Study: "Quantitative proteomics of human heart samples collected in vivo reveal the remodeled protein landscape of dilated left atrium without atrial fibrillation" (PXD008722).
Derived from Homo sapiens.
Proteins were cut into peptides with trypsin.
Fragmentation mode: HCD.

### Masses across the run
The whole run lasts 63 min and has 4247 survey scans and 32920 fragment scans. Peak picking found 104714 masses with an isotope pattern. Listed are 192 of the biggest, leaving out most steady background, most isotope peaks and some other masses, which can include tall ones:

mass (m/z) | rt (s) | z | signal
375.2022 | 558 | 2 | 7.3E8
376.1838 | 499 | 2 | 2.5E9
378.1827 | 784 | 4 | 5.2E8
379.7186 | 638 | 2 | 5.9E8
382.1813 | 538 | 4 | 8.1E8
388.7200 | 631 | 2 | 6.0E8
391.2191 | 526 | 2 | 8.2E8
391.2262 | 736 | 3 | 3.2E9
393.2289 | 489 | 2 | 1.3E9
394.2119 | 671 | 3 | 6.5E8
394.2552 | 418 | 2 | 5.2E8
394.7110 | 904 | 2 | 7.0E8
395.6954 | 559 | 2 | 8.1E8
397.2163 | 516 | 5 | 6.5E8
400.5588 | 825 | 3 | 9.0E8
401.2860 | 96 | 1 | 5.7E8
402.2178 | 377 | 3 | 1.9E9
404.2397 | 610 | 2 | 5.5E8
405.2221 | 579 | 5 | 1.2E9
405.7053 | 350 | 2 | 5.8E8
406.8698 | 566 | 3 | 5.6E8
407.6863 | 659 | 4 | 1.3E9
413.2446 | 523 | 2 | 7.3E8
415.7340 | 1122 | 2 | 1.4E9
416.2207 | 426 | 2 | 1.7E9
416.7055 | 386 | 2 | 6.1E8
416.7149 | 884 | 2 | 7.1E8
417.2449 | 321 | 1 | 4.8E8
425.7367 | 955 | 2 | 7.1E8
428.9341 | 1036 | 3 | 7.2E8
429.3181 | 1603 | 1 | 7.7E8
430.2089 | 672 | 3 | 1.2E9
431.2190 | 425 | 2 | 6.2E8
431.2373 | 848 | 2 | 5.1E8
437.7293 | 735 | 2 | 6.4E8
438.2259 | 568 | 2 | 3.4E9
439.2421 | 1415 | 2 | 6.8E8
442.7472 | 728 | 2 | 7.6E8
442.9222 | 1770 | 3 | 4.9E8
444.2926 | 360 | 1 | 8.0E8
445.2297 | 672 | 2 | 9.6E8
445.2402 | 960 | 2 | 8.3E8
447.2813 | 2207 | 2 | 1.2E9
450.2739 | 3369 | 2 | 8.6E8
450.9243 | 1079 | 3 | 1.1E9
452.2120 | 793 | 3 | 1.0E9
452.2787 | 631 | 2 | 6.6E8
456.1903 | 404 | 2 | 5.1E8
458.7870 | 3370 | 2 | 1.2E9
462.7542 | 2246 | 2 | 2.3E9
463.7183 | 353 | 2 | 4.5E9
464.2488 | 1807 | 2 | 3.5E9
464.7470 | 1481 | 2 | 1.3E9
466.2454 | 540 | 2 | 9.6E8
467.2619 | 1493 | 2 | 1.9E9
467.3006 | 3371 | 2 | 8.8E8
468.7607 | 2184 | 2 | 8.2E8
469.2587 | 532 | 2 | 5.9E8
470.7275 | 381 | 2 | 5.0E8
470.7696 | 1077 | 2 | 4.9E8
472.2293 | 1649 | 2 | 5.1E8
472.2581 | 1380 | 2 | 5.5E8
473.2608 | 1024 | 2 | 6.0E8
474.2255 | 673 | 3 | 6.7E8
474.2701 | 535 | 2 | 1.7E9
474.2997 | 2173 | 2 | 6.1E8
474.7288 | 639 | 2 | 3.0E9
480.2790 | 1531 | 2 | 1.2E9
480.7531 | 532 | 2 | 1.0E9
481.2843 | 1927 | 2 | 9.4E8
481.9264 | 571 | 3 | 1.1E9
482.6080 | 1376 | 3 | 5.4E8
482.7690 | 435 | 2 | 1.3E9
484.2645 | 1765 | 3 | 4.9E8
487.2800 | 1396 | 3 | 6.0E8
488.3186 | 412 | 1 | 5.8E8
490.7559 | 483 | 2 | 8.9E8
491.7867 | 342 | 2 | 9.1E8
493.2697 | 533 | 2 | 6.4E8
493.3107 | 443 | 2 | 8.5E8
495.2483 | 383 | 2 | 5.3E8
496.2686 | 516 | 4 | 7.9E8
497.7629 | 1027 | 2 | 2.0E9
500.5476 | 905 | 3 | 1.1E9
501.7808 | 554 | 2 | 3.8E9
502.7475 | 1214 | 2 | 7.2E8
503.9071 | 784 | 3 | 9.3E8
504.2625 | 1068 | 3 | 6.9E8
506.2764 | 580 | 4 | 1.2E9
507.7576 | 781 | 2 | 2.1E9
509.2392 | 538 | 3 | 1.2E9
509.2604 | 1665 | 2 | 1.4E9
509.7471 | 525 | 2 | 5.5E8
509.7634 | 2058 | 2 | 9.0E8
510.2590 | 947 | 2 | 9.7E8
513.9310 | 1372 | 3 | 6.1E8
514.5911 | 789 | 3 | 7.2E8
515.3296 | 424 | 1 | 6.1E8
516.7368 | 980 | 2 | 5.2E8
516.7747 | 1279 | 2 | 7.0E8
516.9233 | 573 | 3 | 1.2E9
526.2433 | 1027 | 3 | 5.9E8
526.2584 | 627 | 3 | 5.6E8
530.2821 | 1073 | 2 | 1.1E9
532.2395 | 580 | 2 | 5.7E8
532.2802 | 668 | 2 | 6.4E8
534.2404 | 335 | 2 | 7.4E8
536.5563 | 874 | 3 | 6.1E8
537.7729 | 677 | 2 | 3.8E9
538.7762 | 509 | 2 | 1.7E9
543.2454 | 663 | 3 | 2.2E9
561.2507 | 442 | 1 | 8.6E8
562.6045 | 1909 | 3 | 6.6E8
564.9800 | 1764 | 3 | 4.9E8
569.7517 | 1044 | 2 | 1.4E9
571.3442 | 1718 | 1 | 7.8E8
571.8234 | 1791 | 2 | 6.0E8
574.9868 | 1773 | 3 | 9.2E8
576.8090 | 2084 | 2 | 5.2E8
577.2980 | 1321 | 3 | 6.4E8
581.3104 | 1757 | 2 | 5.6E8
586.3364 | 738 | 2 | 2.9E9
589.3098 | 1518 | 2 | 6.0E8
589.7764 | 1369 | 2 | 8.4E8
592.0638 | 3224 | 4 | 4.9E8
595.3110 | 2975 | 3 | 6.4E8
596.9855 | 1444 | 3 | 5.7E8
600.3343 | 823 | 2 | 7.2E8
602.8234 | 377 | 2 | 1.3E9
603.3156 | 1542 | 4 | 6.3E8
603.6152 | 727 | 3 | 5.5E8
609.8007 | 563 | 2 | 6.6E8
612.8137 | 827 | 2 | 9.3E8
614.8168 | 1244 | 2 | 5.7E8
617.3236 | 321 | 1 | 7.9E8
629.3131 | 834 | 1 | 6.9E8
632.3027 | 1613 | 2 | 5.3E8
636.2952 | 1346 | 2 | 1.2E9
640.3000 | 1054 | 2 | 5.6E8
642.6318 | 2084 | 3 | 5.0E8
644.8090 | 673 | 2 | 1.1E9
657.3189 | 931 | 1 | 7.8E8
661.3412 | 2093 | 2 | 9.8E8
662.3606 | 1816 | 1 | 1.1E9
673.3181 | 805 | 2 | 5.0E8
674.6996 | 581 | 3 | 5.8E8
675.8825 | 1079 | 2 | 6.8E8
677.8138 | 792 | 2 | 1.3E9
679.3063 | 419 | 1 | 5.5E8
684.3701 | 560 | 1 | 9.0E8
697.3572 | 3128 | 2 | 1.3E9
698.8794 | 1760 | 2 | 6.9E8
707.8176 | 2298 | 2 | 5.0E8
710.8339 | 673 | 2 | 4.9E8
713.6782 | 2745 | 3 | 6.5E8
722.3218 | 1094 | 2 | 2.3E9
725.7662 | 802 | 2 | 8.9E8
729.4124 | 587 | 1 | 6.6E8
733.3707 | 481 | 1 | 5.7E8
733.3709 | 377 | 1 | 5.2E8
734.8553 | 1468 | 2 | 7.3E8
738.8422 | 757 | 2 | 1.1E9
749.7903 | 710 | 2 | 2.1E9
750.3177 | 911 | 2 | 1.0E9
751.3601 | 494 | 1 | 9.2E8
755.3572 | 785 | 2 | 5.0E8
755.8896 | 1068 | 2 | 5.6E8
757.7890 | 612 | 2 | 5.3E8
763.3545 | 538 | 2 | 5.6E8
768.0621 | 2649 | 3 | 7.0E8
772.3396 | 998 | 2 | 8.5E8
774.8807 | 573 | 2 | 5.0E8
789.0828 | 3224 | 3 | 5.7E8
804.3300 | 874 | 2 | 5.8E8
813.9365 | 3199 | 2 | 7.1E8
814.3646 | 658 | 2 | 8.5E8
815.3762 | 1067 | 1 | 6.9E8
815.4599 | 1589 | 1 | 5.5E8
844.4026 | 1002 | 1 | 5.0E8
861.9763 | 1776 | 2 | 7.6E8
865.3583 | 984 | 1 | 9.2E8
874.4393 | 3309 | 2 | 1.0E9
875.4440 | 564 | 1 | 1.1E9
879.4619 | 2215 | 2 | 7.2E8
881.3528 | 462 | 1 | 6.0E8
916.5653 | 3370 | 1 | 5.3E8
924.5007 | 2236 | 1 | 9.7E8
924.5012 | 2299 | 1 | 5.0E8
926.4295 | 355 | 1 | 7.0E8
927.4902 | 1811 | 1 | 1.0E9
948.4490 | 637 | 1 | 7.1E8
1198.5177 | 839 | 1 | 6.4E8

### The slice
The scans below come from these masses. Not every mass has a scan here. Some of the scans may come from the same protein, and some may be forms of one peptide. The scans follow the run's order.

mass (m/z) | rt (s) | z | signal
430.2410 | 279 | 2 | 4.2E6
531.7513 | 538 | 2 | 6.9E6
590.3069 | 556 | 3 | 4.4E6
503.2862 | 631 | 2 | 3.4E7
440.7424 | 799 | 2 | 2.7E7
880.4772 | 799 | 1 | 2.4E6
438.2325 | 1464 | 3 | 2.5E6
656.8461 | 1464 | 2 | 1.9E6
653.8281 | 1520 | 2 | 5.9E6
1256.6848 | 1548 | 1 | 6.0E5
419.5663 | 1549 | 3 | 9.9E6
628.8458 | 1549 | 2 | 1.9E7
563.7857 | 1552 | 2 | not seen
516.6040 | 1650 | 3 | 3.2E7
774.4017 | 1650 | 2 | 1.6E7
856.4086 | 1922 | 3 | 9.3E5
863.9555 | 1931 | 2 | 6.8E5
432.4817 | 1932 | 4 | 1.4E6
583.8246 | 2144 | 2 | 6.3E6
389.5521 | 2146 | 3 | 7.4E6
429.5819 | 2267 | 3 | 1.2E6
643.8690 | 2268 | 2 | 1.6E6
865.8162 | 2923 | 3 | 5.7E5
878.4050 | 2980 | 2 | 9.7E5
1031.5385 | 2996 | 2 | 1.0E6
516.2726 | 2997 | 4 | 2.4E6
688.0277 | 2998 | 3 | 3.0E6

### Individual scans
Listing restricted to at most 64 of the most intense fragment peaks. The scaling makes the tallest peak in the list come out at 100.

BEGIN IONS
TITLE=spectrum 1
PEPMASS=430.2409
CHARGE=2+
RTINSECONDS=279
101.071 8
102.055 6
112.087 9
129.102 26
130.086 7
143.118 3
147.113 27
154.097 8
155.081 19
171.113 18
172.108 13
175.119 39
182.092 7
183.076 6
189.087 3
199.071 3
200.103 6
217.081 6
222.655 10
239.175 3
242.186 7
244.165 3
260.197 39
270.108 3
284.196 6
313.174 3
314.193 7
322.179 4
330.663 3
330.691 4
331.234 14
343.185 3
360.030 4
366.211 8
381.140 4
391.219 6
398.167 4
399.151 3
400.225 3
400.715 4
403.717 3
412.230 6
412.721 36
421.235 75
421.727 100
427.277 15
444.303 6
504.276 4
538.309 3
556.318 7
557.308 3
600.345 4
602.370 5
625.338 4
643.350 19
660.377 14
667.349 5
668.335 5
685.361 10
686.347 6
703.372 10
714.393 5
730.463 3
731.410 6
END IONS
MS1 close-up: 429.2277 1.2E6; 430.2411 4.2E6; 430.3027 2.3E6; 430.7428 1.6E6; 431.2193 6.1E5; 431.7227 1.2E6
Best hit: QASELRR
Probability correct: 85%
Interpreted peaks:
mz,ion
175.119,y(1)
444.303,y(3)
660.377,y(5)
330.691,y(5)^2
731.410,y(6)
366.211,y(6)^2
200.103,b(2)
685.361,b(6)
343.185,b(6)^2
314.193,y(2)-NH3
427.277,y(3)-NH3
556.318,y(4)-NH3
643.350,y(5)-NH3
322.179,y(5)-NH3^2
714.393,y(6)-NH3
182.092,b(2)-H2O
183.076,b(2)-NH3
270.108,b(3)-NH3
398.167,b(4)-H2O
399.151,b(4)-NH3
667.349,b(6)-H2O
668.335,b(6)-NH3
101.071,a(1)
172.108,a(2)
421.235,precursor-H2O^2
421.727,precursor-NH3^2
189.087,SE-CO internal
199.071,SE-H2O internal
217.081,SE internal
102.055,imm. E
112.087,imm. R-NH3

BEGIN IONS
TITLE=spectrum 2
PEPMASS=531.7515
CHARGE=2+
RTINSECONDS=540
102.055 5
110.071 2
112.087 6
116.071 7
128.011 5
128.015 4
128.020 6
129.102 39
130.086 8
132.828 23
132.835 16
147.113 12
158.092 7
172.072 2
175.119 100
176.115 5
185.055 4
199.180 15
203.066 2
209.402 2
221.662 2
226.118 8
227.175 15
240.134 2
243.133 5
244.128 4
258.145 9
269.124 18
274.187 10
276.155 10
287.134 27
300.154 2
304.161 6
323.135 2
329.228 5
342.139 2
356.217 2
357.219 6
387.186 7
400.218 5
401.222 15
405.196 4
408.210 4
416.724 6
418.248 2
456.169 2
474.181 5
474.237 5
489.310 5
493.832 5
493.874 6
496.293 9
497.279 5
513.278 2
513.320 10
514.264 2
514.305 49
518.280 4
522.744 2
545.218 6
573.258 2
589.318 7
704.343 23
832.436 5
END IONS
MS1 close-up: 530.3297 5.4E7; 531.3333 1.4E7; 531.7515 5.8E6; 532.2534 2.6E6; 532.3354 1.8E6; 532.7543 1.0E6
Best hit: DDKDAIEEK
Probability correct: 99%
Interpreted peaks:
mz,ion
147.113,y(1)
276.155,y(2)
405.196,y(3)
518.280,y(4)
589.318,y(5)
704.343,y(6)
832.436,y(7)
416.724,y(7)^2
474.237,y(8)^2
474.181,b(4)
545.218,b(5)
129.102,y(1)-H2O
130.086,y(1)-NH3
258.145,y(2)-H2O
387.186,y(3)-H2O
408.210,y(7)-NH3^2
456.169,b(4)-H2O
203.066,a(2)
522.744,precursor-H2O^2
300.154,DAI internal
102.055,imm. E

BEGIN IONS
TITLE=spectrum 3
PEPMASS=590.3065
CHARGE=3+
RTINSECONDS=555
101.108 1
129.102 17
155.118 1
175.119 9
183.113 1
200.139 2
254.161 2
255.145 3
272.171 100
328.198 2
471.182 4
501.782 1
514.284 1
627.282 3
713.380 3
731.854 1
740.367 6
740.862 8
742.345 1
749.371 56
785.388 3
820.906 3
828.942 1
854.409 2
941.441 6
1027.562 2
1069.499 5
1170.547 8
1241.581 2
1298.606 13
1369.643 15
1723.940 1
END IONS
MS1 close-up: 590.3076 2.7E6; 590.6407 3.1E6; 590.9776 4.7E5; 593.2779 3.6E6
Best hit: KAGATQSNIRPGGGSDPR
Probability correct: 90%
Interpreted peaks:
mz,ion
175.119,y(1)
272.171,y(2)
742.345,y(8)
785.388,y(16)^2
820.906,y(17)^2
200.139,b(2)
328.198,b(4)
1027.562,b(10)
514.284,b(10)^2
749.371,b(16)^2
254.161,y(2)-H2O
255.145,y(2)-NH3
627.282,y(7)-H2O
183.113,b(2)-NH3
740.367,b(8)-H2O
740.862,b(16)-NH3^2
101.108,a(1)
471.182,PGGGSD internal

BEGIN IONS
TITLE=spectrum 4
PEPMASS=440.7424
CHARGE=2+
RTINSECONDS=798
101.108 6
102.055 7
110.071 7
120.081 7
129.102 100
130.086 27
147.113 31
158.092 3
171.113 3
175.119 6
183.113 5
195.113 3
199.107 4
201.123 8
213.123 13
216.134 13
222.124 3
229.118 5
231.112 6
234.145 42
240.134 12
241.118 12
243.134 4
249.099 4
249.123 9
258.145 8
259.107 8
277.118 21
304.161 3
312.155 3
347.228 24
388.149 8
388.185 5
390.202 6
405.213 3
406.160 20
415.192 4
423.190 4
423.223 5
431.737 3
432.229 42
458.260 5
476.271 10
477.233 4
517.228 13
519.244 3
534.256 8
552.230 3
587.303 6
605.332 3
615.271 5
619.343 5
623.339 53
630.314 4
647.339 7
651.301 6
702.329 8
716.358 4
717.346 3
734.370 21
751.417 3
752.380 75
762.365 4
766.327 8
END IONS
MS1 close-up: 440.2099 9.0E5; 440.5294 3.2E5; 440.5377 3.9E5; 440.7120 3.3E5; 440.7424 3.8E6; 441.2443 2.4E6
Best hit: KEFELSK
Probability correct: 99%
Interpreted peaks:
mz,ion
147.113,y(1)
234.145,y(2)
347.228,y(3)
476.271,y(4)
623.339,y(5)
752.380,y(6)
258.145,b(2)
405.213,b(3)
534.256,b(4)
647.339,b(5)
734.370,b(6)
129.102,y(1)-H2O
130.086,y(1)-NH3
216.134,y(2)-H2O
458.260,y(4)-H2O
605.332,y(5)-H2O
240.134,b(2)-H2O
241.118,b(2)-NH3
388.185,b(3)-NH3
517.228,b(4)-NH3
630.314,b(5)-NH3
716.358,b(6)-H2O
717.346,b(6)-NH3
101.108,a(1)
619.343,a(5)
431.737,precursor-H2O^2
432.229,precursor-NH3^2
183.113,LS-H2O internal
201.123,LS internal
243.134,EL internal
249.123,EF-CO internal
259.107,EF-H2O internal
277.118,EF internal
388.149,EFE-H2O internal
390.202,FEL internal
406.160,EFE internal
477.233,FELS internal
519.244,EFEL internal
102.055,imm. E
120.081,imm. F

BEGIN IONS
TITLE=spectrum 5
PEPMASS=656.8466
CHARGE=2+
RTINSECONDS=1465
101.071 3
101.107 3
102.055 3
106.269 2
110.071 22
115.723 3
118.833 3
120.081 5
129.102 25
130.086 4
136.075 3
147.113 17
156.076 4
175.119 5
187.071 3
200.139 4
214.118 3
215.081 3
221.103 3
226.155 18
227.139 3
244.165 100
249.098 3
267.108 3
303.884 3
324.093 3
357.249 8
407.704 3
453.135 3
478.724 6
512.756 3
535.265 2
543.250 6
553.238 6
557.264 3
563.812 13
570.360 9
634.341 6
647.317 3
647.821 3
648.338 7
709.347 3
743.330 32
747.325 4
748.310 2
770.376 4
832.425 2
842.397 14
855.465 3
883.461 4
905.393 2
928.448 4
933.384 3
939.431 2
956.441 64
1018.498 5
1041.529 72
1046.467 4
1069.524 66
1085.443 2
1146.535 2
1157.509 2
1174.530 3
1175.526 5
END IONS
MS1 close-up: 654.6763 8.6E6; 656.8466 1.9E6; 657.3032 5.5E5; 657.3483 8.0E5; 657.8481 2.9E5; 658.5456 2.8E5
Best hit: GEGREVDVNLPK
Probability correct: 99%
Interpreted peaks:
mz,ion
147.113,y(1)
244.165,y(2)
357.249,y(3)
570.360,y(5)
563.812,y(10)^2
187.071,b(2)
743.330,b(7)
842.397,b(8)
956.441,b(9)
478.724,b(9)^2
1069.524,b(10)
535.265,b(10)^2
129.102,y(1)-H2O
130.086,y(1)-NH3
226.155,y(2)-H2O
227.139,y(2)-NH3
928.448,a(9)
1041.529,a(10)
648.338,precursor-NH3^2
214.118,VN internal
101.107,imm. K
102.055,imm. E

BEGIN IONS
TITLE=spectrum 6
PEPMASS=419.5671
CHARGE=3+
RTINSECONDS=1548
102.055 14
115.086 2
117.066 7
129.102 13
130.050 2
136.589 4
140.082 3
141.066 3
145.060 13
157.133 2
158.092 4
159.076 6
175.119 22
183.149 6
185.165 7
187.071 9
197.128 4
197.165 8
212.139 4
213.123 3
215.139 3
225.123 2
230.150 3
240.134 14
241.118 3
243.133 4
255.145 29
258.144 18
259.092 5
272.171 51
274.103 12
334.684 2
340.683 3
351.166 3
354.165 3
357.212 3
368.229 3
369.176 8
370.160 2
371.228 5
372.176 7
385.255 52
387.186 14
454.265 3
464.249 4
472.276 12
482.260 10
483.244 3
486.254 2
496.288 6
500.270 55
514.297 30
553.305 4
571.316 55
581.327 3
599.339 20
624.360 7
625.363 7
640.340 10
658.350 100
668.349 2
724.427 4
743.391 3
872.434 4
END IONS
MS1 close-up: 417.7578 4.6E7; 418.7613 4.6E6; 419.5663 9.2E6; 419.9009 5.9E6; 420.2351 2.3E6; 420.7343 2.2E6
Best hit: KEELVSGELPR
Probability correct: 99%
Interpreted peaks:
mz,ion
175.119,y(1)
272.171,y(2)
136.589,y(2)^2
385.255,y(3)
514.297,y(4)
571.316,y(5)
658.350,y(6)
258.144,b(2)
387.186,b(3)
500.270,b(4)
599.339,b(5)
743.391,b(7)
872.434,b(8)
158.092,y(1)-NH3
255.145,y(2)-NH3
368.229,y(3)-NH3
496.288,y(4)-H2O
553.305,y(5)-H2O
640.340,y(6)-H2O
240.134,b(2)-H2O
241.118,b(2)-NH3
369.176,b(3)-H2O
370.160,b(3)-NH3
482.260,b(4)-H2O
483.244,b(4)-NH3
581.327,b(5)-H2O
334.684,b(6)-H2O^2
230.150,a(2)
472.276,a(4)
117.066,SG-CO internal
145.060,SG internal
159.076,GE-CO internal
187.071,GE internal
215.139,EL-CO internal
225.123,EL-H2O internal
243.133,EL internal
259.092,EE internal
274.103,SGE internal
354.165,EEL-H2O internal
357.212,LVSG internal
372.176,EEL internal
102.055,imm. E

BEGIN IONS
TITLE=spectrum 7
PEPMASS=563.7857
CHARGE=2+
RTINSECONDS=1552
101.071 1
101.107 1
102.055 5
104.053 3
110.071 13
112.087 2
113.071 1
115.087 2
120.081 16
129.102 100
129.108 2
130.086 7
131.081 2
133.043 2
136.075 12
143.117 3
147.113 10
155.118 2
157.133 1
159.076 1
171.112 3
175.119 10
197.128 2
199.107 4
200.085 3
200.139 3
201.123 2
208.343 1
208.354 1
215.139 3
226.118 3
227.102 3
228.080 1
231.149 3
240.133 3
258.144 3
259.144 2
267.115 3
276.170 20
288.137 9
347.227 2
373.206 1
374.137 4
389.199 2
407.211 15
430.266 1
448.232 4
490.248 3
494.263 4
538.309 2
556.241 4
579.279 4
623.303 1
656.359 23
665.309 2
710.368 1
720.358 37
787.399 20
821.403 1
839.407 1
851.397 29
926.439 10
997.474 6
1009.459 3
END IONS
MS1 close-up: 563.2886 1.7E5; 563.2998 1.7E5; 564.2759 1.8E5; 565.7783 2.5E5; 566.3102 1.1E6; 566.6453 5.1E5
Best hit: FKMPEM[Oxidation]SIK
Probability correct: 99%
Interpreted peaks:
mz,ion
147.113,y(1)
347.227,y(3)
494.263,y(4)
623.303,y(5)
720.358,y(6)
851.397,y(7)
490.248,y(8)^2
276.170,b(2)
407.211,b(3)
129.102,y(1)-H2O
130.086,y(1)-NH3
430.266,y(4)-CH4SO
656.359,y(6)-CH4SO
787.399,y(7)-CH4SO
259.144,b(2)-NH3
389.199,b(3)-H2O
374.137,PEM[Oxidation] internal
101.107,imm. K
102.055,imm. E
104.053,imm. M
120.081,imm. F

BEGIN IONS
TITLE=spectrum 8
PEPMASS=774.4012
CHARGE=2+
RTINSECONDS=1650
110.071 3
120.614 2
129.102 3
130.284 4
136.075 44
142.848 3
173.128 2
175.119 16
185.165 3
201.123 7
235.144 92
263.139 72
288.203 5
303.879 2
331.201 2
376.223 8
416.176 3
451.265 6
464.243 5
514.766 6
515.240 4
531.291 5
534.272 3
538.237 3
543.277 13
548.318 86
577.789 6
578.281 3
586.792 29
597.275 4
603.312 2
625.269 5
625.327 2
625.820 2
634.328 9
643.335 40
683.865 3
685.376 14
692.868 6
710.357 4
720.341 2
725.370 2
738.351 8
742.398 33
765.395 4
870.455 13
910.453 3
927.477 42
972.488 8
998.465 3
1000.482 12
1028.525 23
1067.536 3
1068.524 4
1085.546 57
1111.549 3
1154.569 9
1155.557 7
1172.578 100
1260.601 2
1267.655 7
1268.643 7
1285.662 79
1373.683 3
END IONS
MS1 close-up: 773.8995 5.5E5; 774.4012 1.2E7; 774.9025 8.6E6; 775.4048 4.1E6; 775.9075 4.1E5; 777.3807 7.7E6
Best hit: YVLSGTGQGHPYIR
Probability correct: 99%
Interpreted peaks:
mz,ion
175.119,y(1)
288.203,y(2)
451.265,y(3)
548.318,y(4)
685.376,y(5)
742.398,y(6)
870.455,y(7)
927.477,y(8)
464.243,y(8)^2
1028.525,y(9)
514.766,y(9)^2
1085.546,y(10)
543.277,y(10)^2
1172.578,y(11)
586.792,y(11)^2
1285.662,y(12)
643.335,y(12)^2
692.868,y(13)^2
263.139,b(2)
376.223,b(3)
1000.482,b(10)
1260.601,b(12)
1373.683,b(13)
531.291,y(4)-NH3
725.370,y(6)-NH3
910.453,y(8)-NH3
1067.536,y(10)-H2O
1068.524,y(10)-NH3
534.272,y(10)-H2O^2
1154.569,y(11)-H2O
1155.557,y(11)-NH3
577.789,y(11)-H2O^2
578.281,y(11)-NH3^2
1267.655,y(12)-H2O
1268.643,y(12)-NH3
634.328,y(12)-H2O^2
683.865,y(13)-H2O^2
603.312,b(6)-H2O
235.144,a(2)
972.488,a(10)
765.395,precursor-H2O^2
173.128,LS-CO internal
201.123,LS internal
110.071,imm. H
136.075,imm. Y

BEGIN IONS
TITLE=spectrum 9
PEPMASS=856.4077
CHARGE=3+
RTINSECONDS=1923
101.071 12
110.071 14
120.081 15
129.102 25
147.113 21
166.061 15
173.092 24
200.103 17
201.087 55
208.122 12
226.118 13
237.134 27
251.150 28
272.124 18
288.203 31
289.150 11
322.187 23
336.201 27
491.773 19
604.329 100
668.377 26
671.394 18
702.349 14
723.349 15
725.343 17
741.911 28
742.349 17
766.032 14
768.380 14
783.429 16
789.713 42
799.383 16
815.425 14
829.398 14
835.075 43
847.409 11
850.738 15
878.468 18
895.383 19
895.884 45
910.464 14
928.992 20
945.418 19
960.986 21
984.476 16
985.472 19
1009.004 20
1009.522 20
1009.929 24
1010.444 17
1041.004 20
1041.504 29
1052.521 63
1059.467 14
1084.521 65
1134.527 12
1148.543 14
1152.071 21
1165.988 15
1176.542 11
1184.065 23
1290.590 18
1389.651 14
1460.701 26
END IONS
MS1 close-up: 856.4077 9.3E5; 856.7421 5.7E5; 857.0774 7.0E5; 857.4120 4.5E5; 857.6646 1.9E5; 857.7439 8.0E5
Best hit: AEAQSC[Carbamidomethyl]TW[Trp->Kynurenin]M[Oxidation]FKPQPVDRPVGSR
Probability correct: 90%
Interpreted peaks:
mz,ion
671.394,y(6)
336.201,y(6)^2
491.773,y(9)^2
604.329,y(11)^2
668.377,y(12)^2
741.911,y(13)^2
815.425,y(14)^2
910.464,y(15)^2
960.986,y(16)^2
1041.004,y(17)^2
1084.521,y(18)^2
1148.543,y(19)^2
766.032,y(19)^3
1184.065,y(20)^2
789.713,y(20)^3
201.087,b(2)
272.124,b(3)
783.429,y(14)-CH4SO^2
878.468,y(15)-CH4SO^2
928.992,y(16)-CH4SO^2
1009.004,y(17)-CH4SO^2
1052.521,y(18)-CH4SO^2
1152.071,y(20)-CH4SO^2
173.092,a(2)
835.075,precursor-CH4SO^3
850.738,precursor-NH3^3
101.071,imm. Q
120.081,imm. F
1041.504,y(17)^2 isotope

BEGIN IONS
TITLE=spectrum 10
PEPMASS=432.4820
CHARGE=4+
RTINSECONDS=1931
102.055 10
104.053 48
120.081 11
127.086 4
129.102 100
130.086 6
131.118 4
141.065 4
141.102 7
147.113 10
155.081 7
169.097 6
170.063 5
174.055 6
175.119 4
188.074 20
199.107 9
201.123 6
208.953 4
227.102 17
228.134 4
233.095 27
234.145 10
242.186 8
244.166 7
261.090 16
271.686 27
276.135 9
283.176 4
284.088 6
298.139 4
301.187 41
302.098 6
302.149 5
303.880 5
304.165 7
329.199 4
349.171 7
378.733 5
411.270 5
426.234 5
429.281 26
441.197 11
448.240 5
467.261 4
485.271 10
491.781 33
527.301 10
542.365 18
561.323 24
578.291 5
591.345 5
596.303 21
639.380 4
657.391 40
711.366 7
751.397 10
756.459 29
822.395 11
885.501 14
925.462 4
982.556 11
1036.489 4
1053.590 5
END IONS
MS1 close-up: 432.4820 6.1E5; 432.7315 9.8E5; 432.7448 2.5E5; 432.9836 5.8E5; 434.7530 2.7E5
Best hit: MEGDLKAPEVDIKGPK
Probability correct: 99%
Interpreted peaks:
mz,ion
147.113,y(1)
244.166,y(2)
301.187,y(3)
429.281,y(4)
542.365,y(5)
271.686,y(5)^2
657.391,y(6)
329.199,y(6)^2
756.459,y(7)
378.733,y(7)^2
885.501,y(8)
982.556,y(9)
491.781,y(9)^2
1053.590,y(10)
527.301,y(10)^2
591.345,y(11)^2
261.090,b(2)
129.102,y(1)-H2O
130.086,y(1)-NH3
283.176,y(3)-H2O
411.270,y(4)-H2O
639.380,y(6)-H2O
233.095,a(2)
127.086,GP-CO internal
141.102,AP-CO internal
155.081,GP internal
169.097,AP internal
199.107,PE-CO internal
227.102,PE internal
242.186,LK internal
284.088,EGD-H2O internal
298.139,APE internal
302.098,EGD internal
426.234,KAPE internal
441.197,PEVD internal
102.055,imm. E
104.053,imm. M

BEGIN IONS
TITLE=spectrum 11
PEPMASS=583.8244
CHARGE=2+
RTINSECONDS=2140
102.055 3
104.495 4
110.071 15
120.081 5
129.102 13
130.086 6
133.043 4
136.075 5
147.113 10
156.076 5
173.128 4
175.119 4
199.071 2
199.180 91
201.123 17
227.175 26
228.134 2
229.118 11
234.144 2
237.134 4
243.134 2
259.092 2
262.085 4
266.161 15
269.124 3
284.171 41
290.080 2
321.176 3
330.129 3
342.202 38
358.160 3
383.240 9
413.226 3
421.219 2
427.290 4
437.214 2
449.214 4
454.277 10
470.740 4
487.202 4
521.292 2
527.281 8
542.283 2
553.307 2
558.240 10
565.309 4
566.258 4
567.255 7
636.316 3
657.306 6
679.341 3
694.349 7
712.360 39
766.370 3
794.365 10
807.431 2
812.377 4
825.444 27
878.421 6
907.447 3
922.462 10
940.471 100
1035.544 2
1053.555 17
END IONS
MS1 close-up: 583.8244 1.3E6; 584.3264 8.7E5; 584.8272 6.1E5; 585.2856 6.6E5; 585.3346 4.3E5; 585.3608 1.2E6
Best hit: LLDIEEAVHK
Probability correct: 99%
Interpreted peaks:
mz,ion
147.113,y(1)
284.171,y(2)
383.240,y(3)
454.277,y(4)
712.360,y(6)
825.444,y(7)
413.226,y(7)^2
940.471,y(8)
470.740,y(8)^2
1053.555,y(9)
527.281,y(9)^2
227.175,b(2)
342.202,b(3)
129.102,y(1)-H2O
130.086,y(1)-NH3
266.161,y(2)-H2O
565.309,y(5)-H2O
694.349,y(6)-H2O
807.431,y(7)-H2O
922.462,y(8)-H2O
1035.544,y(9)-H2O
199.180,a(2)
201.123,LD-CO internal
229.118,LD internal
237.134,VH internal
243.134,IE internal
259.092,EE internal
330.129,EEA internal
358.160,DIE internal
437.214,EAVH internal
487.202,DIEE internal
102.055,imm. E
110.071,imm. H

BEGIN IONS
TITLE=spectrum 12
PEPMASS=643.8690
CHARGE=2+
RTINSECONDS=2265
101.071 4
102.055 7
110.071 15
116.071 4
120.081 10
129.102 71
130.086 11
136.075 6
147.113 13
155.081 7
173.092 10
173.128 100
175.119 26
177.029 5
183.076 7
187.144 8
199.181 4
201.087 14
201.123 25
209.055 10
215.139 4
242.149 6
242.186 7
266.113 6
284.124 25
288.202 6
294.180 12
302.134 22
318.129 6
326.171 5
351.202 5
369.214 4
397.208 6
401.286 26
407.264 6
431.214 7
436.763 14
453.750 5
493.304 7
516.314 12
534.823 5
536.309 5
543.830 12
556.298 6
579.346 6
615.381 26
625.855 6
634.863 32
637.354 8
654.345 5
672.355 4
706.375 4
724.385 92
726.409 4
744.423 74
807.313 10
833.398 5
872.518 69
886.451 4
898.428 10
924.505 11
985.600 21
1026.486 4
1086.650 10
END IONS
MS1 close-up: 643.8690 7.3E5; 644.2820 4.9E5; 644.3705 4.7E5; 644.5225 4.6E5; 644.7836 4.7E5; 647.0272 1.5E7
Best hit: EATLKEVDILR
Probability correct: 99%
Interpreted peaks:
mz,ion
175.119,y(1)
288.202,y(2)
401.286,y(3)
516.314,y(4)
615.381,y(5)
744.423,y(6)
872.518,y(7)
436.763,y(7)^2
985.600,y(8)
493.304,y(8)^2
1086.650,y(9)
543.830,y(9)^2
579.346,y(10)^2
201.087,b(2)
302.134,b(3)
672.355,b(6)
886.451,b(8)
726.409,y(6)-H2O
534.823,y(9)-H2O^2
183.076,b(2)-H2O
284.124,b(3)-H2O
397.208,b(4)-H2O
654.345,b(6)-H2O
102.055,a(1)
173.092,a(2)
634.863,precursor-H2O^2
187.144,TL-CO internal
215.139,TL internal
242.186,LK internal

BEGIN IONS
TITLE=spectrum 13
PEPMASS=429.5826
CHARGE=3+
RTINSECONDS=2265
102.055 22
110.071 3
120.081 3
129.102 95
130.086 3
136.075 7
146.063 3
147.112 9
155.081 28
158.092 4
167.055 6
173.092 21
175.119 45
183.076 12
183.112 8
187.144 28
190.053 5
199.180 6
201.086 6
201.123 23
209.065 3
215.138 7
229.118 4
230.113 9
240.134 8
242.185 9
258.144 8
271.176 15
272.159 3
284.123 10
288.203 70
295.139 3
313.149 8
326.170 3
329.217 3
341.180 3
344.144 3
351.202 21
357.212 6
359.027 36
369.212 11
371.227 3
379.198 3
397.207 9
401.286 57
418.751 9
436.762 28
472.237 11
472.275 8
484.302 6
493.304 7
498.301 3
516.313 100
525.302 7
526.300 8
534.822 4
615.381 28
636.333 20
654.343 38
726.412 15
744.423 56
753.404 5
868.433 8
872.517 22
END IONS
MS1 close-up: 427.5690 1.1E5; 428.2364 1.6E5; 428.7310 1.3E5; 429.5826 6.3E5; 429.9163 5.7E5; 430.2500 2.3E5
The same neutral mass as scan 12, in a different charge state and at about the same time. Recurring here: that scan's y(2), y(3), y(4), y(5), y(6), y(7), y(7)^2 and y(8)^2.
Best hit: EATLKEVDILR
Probability correct: 99%
Interpreted peaks:
mz,ion
175.119,y(1)
288.203,y(2)
401.286,y(3)
516.313,y(4)
615.381,y(5)
744.423,y(6)
872.517,y(7)
436.762,y(7)^2
493.304,y(8)^2
201.086,b(2)
272.159,b(5)^2
158.092,y(1)-NH3
271.176,y(2)-NH3
498.301,y(4)-H2O
726.412,y(6)-H2O
484.302,y(8)-H2O^2
534.822,y(9)-H2O^2
183.076,b(2)-H2O
284.123,b(3)-H2O
397.207,b(4)-H2O
525.302,b(5)-H2O
654.343,b(6)-H2O
868.433,b(8)-H2O
102.055,a(1)
173.092,a(2)
187.144,TL-CO internal
201.123,EV-CO internal
215.138,TL internal
229.118,EV internal
240.134,KE-H2O internal
242.185,LK internal
258.144,KE internal
344.144,EVD internal
357.212,KEV internal
371.227,LKE internal
472.237,KEVD internal
472.275,TLKE internal

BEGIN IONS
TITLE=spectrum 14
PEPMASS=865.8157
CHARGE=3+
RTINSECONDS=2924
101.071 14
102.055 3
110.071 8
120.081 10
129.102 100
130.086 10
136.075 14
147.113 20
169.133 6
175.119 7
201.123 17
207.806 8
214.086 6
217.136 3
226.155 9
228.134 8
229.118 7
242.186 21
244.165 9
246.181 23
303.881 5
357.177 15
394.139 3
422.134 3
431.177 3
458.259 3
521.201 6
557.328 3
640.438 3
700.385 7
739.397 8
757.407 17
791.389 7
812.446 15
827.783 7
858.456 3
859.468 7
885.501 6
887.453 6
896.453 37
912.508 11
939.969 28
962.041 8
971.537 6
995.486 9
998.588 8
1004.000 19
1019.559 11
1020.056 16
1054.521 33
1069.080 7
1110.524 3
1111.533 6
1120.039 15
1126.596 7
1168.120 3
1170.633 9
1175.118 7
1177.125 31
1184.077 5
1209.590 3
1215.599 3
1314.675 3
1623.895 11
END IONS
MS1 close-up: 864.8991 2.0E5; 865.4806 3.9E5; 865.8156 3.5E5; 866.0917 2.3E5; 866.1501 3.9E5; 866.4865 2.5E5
Best hit: no confident match

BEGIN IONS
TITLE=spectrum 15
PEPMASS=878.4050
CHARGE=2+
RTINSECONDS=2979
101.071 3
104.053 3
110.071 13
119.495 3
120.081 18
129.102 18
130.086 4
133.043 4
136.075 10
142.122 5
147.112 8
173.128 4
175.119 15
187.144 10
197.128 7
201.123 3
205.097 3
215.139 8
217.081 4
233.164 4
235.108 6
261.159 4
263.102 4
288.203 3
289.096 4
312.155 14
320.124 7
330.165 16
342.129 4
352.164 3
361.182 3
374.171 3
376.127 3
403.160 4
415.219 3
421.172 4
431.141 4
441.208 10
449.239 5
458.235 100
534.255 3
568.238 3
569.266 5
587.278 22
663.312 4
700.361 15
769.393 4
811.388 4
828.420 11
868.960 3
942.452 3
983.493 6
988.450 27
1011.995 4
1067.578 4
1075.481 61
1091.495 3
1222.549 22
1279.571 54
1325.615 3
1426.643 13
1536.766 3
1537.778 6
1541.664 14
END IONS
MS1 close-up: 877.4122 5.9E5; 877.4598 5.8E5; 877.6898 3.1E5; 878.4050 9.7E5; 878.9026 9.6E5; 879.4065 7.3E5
Best hit: LTDFGFSC[Carbamidomethyl]QLEPGER
Probability correct: 99%
Interpreted peaks:
mz,ion
175.119,y(1)
361.182,y(3)
458.235,y(4)
587.278,y(5)
700.361,y(6)
828.420,y(7)
988.450,y(8)
1075.481,y(9)
1222.549,y(10)
1279.571,y(11)
1426.643,y(12)
1541.664,y(13)
215.139,b(2)
330.165,b(3)
534.255,b(5)
441.208,y(4)-NH3
569.266,y(5)-H2O
811.388,y(7)-NH3
197.128,b(2)-H2O
312.155,b(3)-H2O
663.312,b(6)-H2O
187.144,a(2)
205.097,FG internal
217.081,TD internal
235.108,FS internal
263.102,DF internal
289.096,C[Carbamidomethyl]Q internal
320.124,DFG internal
352.164,FGF internal
376.127,SC[Carbamidomethyl]Q internal
421.172,TDFG internal
101.071,imm. Q
120.081,imm. F
133.043,imm. C(cam)

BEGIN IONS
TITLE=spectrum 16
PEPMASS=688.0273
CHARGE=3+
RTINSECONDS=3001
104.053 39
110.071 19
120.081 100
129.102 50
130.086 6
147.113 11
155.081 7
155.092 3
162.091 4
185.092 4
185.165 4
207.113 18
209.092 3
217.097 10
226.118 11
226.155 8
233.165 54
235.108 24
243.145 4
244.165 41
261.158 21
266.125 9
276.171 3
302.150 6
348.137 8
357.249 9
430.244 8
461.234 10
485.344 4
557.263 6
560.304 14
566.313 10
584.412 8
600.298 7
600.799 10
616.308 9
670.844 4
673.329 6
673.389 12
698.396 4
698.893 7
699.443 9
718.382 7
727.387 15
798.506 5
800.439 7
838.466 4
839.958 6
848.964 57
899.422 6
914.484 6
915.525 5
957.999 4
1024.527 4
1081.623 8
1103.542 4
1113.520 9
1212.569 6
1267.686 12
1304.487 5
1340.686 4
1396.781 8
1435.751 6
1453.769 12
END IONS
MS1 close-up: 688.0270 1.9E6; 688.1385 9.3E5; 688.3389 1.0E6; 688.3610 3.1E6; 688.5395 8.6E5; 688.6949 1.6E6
Best hit: FSMPGFKGEGPEVDVKLPK
Probability correct: 99%
Interpreted peaks:
mz,ion
147.113,y(1)
244.165,y(2)
357.249,y(3)
485.344,y(4)
584.412,y(5)
699.443,y(6)
798.506,y(7)
1081.623,y(10)
1267.686,y(12)
698.396,y(13)^2
800.439,y(15)^2
848.964,y(16)^2
566.313,y(16)^3
914.484,y(17)^2
957.999,y(18)^2
235.108,b(2)
129.102,y(1)-H2O
130.086,y(1)-NH3
226.155,y(2)-H2O
839.958,y(16)-H2O^2
217.097,b(2)-H2O
348.137,b(3)-H2O
207.113,a(2)
155.081,PG internal
276.171,FK internal
302.150,PGF internal
430.244,PGFK internal
616.308,PGFKGE internal
104.053,imm. M
120.081,imm. F
698.893,y(13)^2 isotope

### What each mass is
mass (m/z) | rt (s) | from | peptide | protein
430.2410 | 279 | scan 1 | QASELRR | XIRP1
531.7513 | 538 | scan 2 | DDKDAIEEK | LONP1
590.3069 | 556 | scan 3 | KAGATQSNIRPGGGSDPR | XIRP1
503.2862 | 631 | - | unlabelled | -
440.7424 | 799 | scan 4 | KEFELSK | LONP1
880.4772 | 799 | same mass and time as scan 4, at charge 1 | KEFELSK | LONP1
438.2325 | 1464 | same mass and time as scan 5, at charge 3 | GEGREVDVNLPK | AHNAK
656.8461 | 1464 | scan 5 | GEGREVDVNLPK | AHNAK
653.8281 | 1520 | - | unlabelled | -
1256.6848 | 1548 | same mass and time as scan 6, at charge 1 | KEELVSGELPR | XIRP1
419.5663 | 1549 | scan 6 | KEELVSGELPR | XIRP1
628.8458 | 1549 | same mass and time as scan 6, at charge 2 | KEELVSGELPR | XIRP1
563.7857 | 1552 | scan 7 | FKMPEM[Oxidation]SIK | AHNAK
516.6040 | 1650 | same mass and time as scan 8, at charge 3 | YVLSGTGQGHPYIR | XIRP1
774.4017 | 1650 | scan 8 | YVLSGTGQGHPYIR | XIRP1
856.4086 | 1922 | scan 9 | AEAQSC[Carbamidomethyl]TW[Trp->Kynurenin]M[Oxidation]FKPQPVDRPVGSR | XIRP1
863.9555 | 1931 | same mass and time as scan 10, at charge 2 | MEGDLKAPEVDIKGPK | AHNAK
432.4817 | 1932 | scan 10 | MEGDLKAPEVDIKGPK | AHNAK
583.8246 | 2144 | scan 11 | LLDIEEAVHK | XIRP1
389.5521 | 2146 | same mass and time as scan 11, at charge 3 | LLDIEEAVHK | XIRP1
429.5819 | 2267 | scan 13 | EATLKEVDILR | PHKG1
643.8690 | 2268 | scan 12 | EATLKEVDILR | PHKG1
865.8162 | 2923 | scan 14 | unlabelled | -
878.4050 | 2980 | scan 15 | LTDFGFSC[Carbamidomethyl]QLEPGER | PHKG1
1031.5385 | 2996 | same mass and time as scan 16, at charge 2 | FSMPGFKGEGPEVDVKLPK | AHNAK
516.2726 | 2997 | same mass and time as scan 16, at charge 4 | FSMPGFKGEGPEVDVKLPK | AHNAK
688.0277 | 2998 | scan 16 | FSMPGFKGEGPEVDVKLPK | AHNAK

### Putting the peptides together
- Scans 1, 3, 6, 8, 9 and 11: 6 peptides of Xin actin-binding repeat-containing protein 1 (XIRP1, Q702N8). These scans cover residues 50-56, 621-642, 805-829, 1095-1112 and 1547-1556 of its 1843 residues.
- Scans 2 and 4: 2 peptides of Lon protease homolog, mitochondrial (LONP1, P36776). These scans cover residues 368-374 and 412-420 of its 959 residues.
- Scans 5, 7, 10 and 16: 4 peptides of Neuroblast differentiation-associated protein AHNAK (AHNAK, Q09666). These scans cover residues 1269-1280, 1390-1408, 1439-1447 and 4026-4041 of its 5890 residues.
- Scans 12, 13 and 15: 2 peptides of Phosphorylase b kinase gamma catalytic chain, skeletal muscle/heart isoform (PHKG1, Q16816). These scans cover residues 69-79 and 166-180 of its 387 residues.